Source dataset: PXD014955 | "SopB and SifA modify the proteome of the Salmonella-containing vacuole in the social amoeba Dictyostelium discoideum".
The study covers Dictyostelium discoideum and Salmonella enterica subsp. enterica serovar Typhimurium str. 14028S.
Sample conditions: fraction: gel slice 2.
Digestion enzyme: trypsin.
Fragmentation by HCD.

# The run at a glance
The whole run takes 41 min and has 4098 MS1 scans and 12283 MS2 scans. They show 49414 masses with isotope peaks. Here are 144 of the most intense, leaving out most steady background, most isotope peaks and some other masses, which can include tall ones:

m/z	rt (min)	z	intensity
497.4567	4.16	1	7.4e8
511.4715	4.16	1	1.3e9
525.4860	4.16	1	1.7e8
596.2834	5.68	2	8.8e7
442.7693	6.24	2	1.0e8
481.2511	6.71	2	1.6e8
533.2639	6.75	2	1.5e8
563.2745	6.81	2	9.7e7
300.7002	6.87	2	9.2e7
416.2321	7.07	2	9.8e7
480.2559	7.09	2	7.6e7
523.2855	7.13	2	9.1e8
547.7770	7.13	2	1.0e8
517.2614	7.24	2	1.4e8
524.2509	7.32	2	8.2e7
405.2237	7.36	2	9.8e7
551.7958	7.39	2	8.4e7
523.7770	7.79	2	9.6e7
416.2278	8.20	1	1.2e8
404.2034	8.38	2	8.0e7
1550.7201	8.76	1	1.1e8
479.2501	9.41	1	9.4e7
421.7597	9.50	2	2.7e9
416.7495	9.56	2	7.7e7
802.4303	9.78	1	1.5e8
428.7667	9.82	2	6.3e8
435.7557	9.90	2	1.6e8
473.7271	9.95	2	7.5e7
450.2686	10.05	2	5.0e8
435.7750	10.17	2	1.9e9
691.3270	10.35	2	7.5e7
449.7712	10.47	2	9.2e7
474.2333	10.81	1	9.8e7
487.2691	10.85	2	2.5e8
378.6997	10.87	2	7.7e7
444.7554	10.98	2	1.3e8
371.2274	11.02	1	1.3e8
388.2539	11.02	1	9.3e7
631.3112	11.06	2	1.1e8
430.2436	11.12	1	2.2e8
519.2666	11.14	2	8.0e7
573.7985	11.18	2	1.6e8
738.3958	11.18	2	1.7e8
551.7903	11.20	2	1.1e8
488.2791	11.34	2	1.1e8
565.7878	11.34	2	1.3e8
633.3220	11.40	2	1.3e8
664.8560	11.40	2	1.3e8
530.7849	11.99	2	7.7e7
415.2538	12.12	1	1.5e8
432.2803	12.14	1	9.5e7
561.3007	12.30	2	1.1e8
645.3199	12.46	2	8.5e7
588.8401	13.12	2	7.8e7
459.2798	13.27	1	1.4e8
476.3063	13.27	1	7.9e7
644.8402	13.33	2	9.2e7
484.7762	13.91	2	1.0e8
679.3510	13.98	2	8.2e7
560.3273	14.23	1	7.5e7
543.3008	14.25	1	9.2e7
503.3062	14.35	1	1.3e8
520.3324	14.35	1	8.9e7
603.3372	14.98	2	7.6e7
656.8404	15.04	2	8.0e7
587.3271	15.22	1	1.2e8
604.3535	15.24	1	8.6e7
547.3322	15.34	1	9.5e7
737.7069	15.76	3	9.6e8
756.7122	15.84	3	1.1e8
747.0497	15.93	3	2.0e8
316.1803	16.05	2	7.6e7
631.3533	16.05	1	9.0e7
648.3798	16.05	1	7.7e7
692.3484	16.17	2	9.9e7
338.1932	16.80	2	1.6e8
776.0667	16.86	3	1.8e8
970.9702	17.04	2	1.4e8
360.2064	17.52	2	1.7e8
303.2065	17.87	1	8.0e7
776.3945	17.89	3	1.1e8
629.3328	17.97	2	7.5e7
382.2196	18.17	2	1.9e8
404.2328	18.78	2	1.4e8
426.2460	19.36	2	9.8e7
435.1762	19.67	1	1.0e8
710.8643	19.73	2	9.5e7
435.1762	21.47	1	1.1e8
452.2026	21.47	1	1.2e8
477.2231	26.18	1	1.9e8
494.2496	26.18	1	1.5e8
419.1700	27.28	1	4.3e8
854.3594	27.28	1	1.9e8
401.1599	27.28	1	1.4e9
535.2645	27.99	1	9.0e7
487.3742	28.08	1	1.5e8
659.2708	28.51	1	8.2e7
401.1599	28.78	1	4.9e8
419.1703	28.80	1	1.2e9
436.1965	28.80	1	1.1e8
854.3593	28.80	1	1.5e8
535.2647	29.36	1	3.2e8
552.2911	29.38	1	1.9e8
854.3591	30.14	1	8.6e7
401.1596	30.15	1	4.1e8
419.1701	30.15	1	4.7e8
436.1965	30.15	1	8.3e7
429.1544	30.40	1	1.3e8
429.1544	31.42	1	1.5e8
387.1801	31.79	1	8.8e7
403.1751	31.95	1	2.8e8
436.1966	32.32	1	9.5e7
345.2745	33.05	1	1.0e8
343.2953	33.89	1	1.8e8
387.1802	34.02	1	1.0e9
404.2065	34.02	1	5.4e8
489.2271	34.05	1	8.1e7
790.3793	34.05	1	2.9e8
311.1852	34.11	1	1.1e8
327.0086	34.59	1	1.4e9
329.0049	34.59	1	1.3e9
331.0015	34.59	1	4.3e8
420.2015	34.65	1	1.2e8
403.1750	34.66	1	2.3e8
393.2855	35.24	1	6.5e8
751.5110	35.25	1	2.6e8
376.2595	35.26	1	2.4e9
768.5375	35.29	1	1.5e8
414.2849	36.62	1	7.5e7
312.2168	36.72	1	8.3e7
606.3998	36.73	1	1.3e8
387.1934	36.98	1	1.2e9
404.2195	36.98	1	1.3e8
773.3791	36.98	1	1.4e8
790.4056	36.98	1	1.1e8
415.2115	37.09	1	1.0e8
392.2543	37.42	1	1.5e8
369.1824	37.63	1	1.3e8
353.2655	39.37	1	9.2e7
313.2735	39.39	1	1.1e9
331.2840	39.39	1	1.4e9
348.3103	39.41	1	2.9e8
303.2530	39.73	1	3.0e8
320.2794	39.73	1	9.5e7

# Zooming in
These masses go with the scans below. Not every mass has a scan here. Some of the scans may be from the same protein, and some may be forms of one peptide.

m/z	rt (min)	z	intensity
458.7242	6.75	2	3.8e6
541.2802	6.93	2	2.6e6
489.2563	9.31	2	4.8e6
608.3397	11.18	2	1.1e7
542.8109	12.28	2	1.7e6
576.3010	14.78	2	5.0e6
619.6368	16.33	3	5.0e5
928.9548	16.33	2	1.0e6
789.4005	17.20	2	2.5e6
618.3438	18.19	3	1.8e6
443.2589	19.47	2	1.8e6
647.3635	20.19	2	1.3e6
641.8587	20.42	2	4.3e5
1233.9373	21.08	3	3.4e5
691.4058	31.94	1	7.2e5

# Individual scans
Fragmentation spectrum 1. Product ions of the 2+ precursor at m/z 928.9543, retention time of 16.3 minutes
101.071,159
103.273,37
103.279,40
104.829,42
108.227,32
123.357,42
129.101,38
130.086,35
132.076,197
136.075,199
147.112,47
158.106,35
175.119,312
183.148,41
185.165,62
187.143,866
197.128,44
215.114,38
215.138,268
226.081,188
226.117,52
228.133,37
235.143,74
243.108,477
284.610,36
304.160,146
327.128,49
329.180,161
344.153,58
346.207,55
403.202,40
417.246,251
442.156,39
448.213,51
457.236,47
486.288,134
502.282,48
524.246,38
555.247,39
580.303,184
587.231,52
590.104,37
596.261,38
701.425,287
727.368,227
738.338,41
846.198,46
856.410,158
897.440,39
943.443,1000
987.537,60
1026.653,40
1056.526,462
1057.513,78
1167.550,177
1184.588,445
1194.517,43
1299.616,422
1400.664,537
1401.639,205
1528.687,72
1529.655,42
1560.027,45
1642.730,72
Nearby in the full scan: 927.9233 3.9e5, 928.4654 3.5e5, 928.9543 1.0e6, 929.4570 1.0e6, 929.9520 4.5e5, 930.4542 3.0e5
Top candidate: TINQTDQISEFYLER (secure, 99%)
Source protein: Actin-binding protein F (abpF, Q54ET6)
Assignments:
- 175.119: y1
- 304.160: y2
- 417.246: y3
- 580.303: y4
- 727.368: y5
- 856.410: y6
- 943.443: y7
- 1056.526: y8
- 1184.588: y9
- 1299.616: y10
- 1400.664: y11
- 1642.730: y13
- 215.138: b2
- 329.180: b3
- 457.236: b4
- 1167.550: y9-NH3
- 197.128: b2-H2O
- 897.440: b8-NH3
- 187.143: a2
- 215.114: int NQ-CO
- 228.133: int IN
- 243.108: int NQ
- 344.153: int NQT
- 101.071: imm(Q)
- 136.075: imm(Y)

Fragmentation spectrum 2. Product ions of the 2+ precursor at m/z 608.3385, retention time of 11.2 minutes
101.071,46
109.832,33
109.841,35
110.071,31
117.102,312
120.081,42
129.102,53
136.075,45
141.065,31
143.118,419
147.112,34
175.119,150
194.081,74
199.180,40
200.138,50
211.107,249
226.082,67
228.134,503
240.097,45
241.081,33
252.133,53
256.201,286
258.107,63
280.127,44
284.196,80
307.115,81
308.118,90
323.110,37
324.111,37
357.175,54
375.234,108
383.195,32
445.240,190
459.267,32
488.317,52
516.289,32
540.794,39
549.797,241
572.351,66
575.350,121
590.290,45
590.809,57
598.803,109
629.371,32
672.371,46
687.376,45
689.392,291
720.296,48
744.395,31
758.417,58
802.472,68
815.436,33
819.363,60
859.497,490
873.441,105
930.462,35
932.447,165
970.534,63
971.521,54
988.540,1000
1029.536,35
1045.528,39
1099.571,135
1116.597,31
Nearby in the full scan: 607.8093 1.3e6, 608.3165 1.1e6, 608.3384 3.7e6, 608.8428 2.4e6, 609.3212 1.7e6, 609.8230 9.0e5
Top candidate: VQEGLNSLTVR (secure, 99%)
Source protein: Actin-binding protein F (abpF, Q54ET6)
Assignments:
- 175.119: y1
- 375.234: y3
- 488.317: y4
- 575.350: y5
- 689.392: y6
- 802.472: y7
- 859.497: y8
- 988.540: y9
- 1116.597: y10
- 228.134: b2
- 357.175: b3
- 672.371: y6-NH3
- 970.534: y9-H2O
- 971.521: y9-NH3
- 1099.571: y10-NH3
- 549.797: y10-H2O++
- 211.107: b2-NH3
- 200.138: a2
- 240.097: int QE-H2O
- 258.107: int QE
- 101.071: imm(Q)

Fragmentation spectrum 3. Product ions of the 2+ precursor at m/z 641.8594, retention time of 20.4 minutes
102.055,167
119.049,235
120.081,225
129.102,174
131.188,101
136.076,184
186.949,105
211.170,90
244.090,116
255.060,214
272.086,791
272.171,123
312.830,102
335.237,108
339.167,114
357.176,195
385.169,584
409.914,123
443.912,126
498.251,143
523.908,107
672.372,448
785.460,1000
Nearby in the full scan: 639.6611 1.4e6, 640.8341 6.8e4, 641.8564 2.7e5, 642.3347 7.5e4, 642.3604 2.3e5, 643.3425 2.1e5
Top candidate: (+27.99)-NELLINGLGVGR (outside chance, 35%)
Source protein: Actin-binding protein F (abpF, Q54ET6), if the peptide is right
Assignments:
- 672.372: y7
- 785.460: y8
- 272.086: b2
- 385.169: b3
- 498.251: b4
- 255.060: b2-NH3
- 244.090: a2
- 357.176: a3
- 102.055: imm(E)

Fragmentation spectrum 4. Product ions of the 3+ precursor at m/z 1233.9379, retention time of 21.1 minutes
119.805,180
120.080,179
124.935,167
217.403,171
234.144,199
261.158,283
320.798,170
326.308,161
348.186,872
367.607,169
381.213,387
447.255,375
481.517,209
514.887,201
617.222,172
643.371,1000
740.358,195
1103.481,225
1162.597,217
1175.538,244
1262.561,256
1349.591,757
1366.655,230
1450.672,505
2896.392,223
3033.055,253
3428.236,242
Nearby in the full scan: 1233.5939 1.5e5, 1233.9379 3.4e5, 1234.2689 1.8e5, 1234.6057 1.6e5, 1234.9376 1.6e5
Top candidate: LFLGDTQISNNYLEEPSLTITSSDNSESPVVNSK with an M+1 precursor (probable, 90%)
Source protein: Actin-binding protein F (abpF, Q54ET6)
Assignments:
- 234.144: y2
- 348.186: y3
- 447.255: y4
- 643.371: y6
- 1175.538: y11
- 1262.561: y12
- 1349.591: y13
- 1450.672: y14
- 261.158: b2
- 1366.655: b12
- 120.080: imm(F)

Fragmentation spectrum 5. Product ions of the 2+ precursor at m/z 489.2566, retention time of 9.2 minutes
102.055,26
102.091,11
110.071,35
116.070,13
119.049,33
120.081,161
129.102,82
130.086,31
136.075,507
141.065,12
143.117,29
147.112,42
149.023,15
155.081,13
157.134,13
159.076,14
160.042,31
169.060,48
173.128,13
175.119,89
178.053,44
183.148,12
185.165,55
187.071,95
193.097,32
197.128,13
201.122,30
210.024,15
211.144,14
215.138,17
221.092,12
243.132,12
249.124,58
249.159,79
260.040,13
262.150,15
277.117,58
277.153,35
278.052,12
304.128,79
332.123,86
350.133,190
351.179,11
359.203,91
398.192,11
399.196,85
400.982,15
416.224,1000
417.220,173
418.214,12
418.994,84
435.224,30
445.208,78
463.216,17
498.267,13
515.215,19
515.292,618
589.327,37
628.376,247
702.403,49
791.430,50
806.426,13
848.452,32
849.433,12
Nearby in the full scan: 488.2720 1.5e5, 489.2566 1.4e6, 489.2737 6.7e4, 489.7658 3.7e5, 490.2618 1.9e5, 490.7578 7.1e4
Top candidate: EGYLVGPSR (secure, 99%)
Source protein: Actin-binding protein F (abpF, Q54ET6)
Assignments:
- 175.119: y1
- 262.150: y2
- 359.203: y3
- 416.224: y4
- 515.292: y5
- 628.376: y6
- 848.452: y8
- 187.071: b2
- 350.133: b3
- 463.216: b4
- 399.196: y4-NH3
- 498.267: y5-NH3
- 169.060: b2-H2O
- 332.123: b3-H2O
- 445.208: b4-H2O
- 102.055: a1
- 159.076: a2
- 435.224: a4
- 155.081: int GP
- 193.097: int GY-CO
- 221.092: int GY
- 249.159: int YL-CO
- 277.153: int YL
- 136.075: imm(Y)

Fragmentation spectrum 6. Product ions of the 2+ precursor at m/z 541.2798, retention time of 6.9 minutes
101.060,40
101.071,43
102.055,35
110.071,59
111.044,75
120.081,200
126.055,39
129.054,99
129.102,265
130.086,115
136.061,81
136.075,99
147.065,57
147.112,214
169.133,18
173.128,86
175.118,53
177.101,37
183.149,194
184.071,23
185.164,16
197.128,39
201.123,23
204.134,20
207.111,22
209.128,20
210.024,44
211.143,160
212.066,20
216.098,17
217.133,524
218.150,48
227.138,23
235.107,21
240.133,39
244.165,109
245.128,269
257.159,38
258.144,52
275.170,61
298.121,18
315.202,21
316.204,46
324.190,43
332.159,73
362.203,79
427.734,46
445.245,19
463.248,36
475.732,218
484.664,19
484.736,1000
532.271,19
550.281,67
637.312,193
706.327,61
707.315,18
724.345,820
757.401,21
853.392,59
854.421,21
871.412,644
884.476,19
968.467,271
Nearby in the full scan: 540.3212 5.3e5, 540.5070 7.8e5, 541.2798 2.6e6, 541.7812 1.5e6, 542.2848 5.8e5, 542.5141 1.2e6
Top candidate: IPFSSSTSQK (secure, 99%)
Source protein: Actin-binding protein F (abpF, Q54ET6)
Assignments:
- 147.112: y1
- 275.170: y2
- 362.203: y3
- 463.248: y4
- 550.281: y5
- 637.312: y6
- 724.345: y7
- 871.412: y8
- 968.467: y9
- 484.736: y9++
- 211.143: b2
- 445.245: b4
- 532.271: b5
- 129.102: y1-H2O
- 130.086: y1-NH3
- 257.159: y2-H2O
- 258.144: y2-NH3
- 706.327: y7-H2O
- 707.315: y7-NH3
- 475.732: y9-H2O++
- 183.149: a2
- 207.111: int FS-CO
- 216.098: int SQ
- 217.133: int PF-CO
- 235.107: int FS
- 245.128: int PF
- 332.159: int PFS
- 101.071: imm(Q)
- 120.081: imm(F)

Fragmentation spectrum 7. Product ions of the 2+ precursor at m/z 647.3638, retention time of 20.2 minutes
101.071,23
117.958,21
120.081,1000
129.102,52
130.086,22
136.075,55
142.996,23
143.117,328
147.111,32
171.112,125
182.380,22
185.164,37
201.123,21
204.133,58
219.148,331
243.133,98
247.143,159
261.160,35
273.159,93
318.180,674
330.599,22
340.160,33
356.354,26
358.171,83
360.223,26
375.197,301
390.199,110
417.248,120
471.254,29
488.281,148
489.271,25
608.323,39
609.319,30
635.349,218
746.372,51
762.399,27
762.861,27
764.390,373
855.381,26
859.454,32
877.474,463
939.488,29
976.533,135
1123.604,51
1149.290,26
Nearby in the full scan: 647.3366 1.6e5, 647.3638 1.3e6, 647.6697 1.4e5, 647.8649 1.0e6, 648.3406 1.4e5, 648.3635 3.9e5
Top candidate: GIFVIEFIGNGK (probable, 85%) / GIFVIEFINGGK (outside chance, 15%)
These differ by one swap of neighbours.
Source protein: Actin-binding protein F (abpF, Q54ET6)
Assignments for the first candidate:
- 147.111: y1
- 204.133: y2
- 375.197: y4
- 488.281: y5
- 635.349: y6
- 764.390: y7
- 877.474: y8
- 1123.604: y10
- 171.112: b2
- 318.180: b3
- 417.248: b4
- 129.102: y1-H2O
- 130.086: y1-NH3
- 358.171: y4-NH3
- 471.254: y5-NH3
- 746.372: y7-H2O
- 143.117: a2
- 219.148: int FV-CO
- 243.133: int IE
- 247.143: int FV
- 261.160: int IF
- 390.199: int IEF
- 489.271: int FVIE
- 120.081: imm(F)

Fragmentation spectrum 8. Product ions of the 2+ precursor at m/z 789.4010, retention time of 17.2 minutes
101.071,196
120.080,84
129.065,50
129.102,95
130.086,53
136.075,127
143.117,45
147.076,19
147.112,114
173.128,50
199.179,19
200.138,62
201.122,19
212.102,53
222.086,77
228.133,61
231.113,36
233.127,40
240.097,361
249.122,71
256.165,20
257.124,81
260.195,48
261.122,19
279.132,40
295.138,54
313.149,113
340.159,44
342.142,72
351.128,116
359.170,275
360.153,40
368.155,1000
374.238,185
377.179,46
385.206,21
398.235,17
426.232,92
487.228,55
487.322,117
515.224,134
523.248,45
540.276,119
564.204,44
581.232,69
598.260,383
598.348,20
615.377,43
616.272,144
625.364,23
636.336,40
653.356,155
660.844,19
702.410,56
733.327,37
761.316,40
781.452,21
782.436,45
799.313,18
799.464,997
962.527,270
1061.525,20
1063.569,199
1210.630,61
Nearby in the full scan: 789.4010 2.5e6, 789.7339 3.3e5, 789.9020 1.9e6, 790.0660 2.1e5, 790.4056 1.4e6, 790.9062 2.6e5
Top candidate: (-17.03)-QQQFTYPSQINIK (secure, 99%)
Source protein: Actin-binding protein F (abpF, Q54ET6)
Assignments:
- 147.112: y1
- 260.195: y2
- 374.238: y3
- 487.322: y4
- 615.377: y5
- 702.410: y6
- 799.464: y7
- 962.527: y8
- 1063.569: y9
- 240.097: b2
- 368.155: b3
- 515.224: b4
- 616.272: b5
- 129.102: y1-H2O
- 130.086: y1-NH3
- 598.348: y5-NH3
- 781.452: y7-H2O
- 782.436: y7-NH3
- 660.844: y11-H2O++
- 222.086: b2-H2O
- 351.128: b3-NH3
- 598.260: b5-H2O
- 761.316: b6-H2O
- 212.102: a2
- 340.159: a3
- 487.228: a4
- 200.138: int IN-CO
- 228.133: int IN
- 231.113: int FT-H2O
- 233.127: int YP-CO
- 249.122: int FT
- 257.124: int QQ
- 261.122: int YP
- 295.138: int PSQ-H2O
- 313.149: int PSQ
- 359.170: int QFT-H2O
- 377.179: int QFT
- 426.232: int PSQI
- 540.276: int PSQIN
- 653.356: int PSQINI
- 101.071: imm(Q)
- 120.080: imm(F)
- 136.075: imm(Y)

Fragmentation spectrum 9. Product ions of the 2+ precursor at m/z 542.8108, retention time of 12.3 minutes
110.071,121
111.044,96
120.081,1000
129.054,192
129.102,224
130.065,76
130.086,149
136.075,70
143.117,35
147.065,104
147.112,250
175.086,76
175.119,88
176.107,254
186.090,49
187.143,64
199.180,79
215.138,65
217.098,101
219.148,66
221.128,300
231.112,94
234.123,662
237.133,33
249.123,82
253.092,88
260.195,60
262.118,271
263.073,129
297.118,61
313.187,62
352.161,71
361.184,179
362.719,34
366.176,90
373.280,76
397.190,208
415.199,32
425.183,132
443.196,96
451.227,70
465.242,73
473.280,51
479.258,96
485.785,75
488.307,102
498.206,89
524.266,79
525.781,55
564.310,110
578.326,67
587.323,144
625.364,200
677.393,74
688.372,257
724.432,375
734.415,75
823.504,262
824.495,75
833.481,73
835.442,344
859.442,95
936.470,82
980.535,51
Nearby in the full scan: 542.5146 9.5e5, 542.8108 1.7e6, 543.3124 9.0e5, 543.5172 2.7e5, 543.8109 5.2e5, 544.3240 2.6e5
Top candidate: NFVVHDLLK (secure, 99%)
Source protein: Actin-binding protein F (abpF, Q54ET6)
Assignments:
- 147.112: y1
- 260.195: y2
- 373.280: y3
- 488.307: y4
- 625.364: y5
- 313.187: y5++
- 724.432: y6
- 362.719: y6++
- 823.504: y7
- 485.785: y8++
- 262.118: b2
- 361.184: b3
- 129.102: y1-H2O
- 130.086: y1-NH3
- 234.123: a2
- 237.133: int VH
- 253.092: int HD
- 352.161: int VHD
- 366.176: int HDL
- 451.227: int VVHD
- 465.242: int VHDL
- 479.258: int HDLL
- 110.071: imm(H)
- 120.081: imm(F)

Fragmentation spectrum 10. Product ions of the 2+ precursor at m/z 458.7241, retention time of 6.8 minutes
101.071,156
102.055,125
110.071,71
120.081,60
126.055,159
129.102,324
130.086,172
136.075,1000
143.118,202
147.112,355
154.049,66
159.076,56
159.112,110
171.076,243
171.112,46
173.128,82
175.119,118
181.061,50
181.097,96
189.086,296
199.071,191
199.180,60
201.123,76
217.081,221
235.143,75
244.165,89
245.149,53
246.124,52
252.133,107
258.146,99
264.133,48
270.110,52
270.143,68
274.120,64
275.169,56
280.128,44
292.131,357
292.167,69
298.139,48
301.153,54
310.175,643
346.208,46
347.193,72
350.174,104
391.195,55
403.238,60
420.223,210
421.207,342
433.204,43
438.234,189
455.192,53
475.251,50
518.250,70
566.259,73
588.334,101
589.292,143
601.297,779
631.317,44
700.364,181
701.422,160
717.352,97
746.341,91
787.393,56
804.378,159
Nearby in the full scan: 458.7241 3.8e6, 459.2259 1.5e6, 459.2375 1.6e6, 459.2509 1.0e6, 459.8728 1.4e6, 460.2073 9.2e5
Top candidate: ESVYQYK (secure, 99%)
Source protein: Actin-binding protein F (abpF, Q54ET6)
Assignments:
- 147.112: y1
- 310.175: y2
- 438.234: y3
- 601.297: y4
- 301.153: y4++
- 700.364: y5
- 787.393: y6
- 217.081: b2
- 129.102: y1-H2O
- 130.086: y1-NH3
- 292.167: y2-H2O
- 420.223: y3-H2O
- 421.207: y3-NH3
- 199.071: b2-H2O
- 298.139: b3-H2O
- 102.055: a1
- 189.086: a2
- 391.195: int VYQ
- 455.192: int YQY
- 101.071: imm(Q)
- 136.075: imm(Y)

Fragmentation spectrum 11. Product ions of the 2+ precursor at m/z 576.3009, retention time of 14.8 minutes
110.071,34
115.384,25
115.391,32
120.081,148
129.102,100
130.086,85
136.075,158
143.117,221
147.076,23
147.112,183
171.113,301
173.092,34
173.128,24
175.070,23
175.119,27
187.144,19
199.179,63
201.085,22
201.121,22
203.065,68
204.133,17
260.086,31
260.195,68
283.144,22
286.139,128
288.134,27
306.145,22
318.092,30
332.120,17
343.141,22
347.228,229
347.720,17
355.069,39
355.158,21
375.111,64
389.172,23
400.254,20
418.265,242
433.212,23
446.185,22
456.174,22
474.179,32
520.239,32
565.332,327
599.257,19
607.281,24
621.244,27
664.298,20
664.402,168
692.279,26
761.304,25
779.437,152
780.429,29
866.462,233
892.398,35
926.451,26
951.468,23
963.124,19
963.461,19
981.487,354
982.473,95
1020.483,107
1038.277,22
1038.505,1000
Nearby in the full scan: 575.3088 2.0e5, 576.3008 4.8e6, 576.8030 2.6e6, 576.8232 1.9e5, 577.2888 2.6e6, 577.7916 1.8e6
Top candidate: IGDSDVFASLK (secure, 99%)
Source protein: Actin-binding protein F (abpF, Q54ET6)
Assignments:
- 147.112: y1
- 260.195: y2
- 347.228: y3
- 418.265: y4
- 565.332: y5
- 664.402: y6
- 866.462: y8
- 981.487: y9
- 1038.505: y10
- 171.113: b2
- 286.139: b3
- 892.398: b9
- 129.102: y1-H2O
- 130.086: y1-NH3
- 400.254: y4-H2O
- 355.158: b4-H2O
- 143.117: a2
- 173.128: int SL-CO
- 175.070: int DS-CO
- 201.121: int SL
- 203.065: int DS
- 260.086: int GDS
- 288.134: int FAS-H2O
- 306.145: int FAS
- 318.092: int DSD
- 375.111: int GDSD
- 120.081: imm(F)

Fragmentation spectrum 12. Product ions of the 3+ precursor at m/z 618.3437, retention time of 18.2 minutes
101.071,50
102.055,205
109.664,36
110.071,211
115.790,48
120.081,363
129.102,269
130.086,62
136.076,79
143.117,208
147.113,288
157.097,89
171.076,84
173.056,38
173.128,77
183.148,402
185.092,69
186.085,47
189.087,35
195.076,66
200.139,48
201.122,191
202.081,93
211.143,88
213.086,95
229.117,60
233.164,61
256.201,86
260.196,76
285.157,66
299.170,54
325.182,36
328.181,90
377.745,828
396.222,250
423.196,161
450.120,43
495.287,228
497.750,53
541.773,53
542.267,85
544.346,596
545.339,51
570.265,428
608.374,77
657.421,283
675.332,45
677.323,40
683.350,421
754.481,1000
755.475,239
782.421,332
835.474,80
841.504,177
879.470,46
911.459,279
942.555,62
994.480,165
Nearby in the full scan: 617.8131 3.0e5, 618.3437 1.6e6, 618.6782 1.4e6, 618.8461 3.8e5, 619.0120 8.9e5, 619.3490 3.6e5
Top candidate: GDLHFIVETSPIGQVIK (secure, 99%)
Source protein: Actin-binding protein F (abpF, Q54ET6)
Assignments:
- 147.113: y1
- 260.196: y2
- 544.346: y5
- 657.421: y6
- 754.481: y7
- 377.745: y7++
- 841.504: y8
- 942.555: y9
- 173.056: b2
- 423.196: b4
- 570.265: b5
- 683.350: b6
- 782.421: b7
- 911.459: b8
- 129.102: y1-H2O
- 130.086: y1-NH3
- 994.480: b9-H2O
- 497.750: b9-H2O++
- 542.267: a5
- 157.097: int SP-CO
- 171.076: int TS-H2O
- 183.148: int PI-CO
- 185.092: int SP
- 186.085: int GQ
- 189.087: int TS
- 201.122: int DL-CO
- 211.143: int PI
- 229.117: int DL
- 285.157: int GQV
- 299.170: int IGQ
- 396.222: int PIGQ
- 495.287: int PIGQV
- 608.374: int PIGQVI
- 101.071: imm(Q)
- 102.055: imm(E)
- 110.071: imm(H)
- 120.081: imm(F)

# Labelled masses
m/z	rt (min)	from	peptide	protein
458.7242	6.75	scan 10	ESVYQYK	abpF
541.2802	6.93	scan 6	IPFSSSTSQK	abpF
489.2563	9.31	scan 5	EGYLVGPSR	abpF
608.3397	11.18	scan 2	VQEGLNSLTVR	abpF
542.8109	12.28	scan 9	NFVVHDLLK	abpF
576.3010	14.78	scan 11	IGDSDVFASLK	abpF
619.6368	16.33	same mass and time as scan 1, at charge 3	TINQTDQISEFYLER	abpF
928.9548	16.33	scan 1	TINQTDQISEFYLER	abpF
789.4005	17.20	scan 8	(-17.03)-QQQFTYPSQINIK	abpF
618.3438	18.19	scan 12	GDLHFIVETSPIGQVIK	abpF
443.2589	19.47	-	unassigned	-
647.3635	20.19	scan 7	GIFVIEFIGNGK	abpF
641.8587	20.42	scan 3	(+27.99)-NELLINGLGVGR (only a guess)	abpF, if the peptide is right
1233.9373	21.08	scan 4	LFLGDTQISNNYLEEPSLTITSSDNSESPVVNSK with an M+1 precursor	abpF
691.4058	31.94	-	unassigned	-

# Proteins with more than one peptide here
- Scans 1, 2, 4, 5, 6, 7, 8, 9, 10, 11 and 12: 11 peptides of Actin-binding protein F (abpF, Q54ET6). These scans cover residues 537-548, 557-573, 604-613, 621-631, 667-700, 712-729, 756-770, 850-862, 895-903 and 951-959 of its 2364 residues. Scan 3 may belong here too.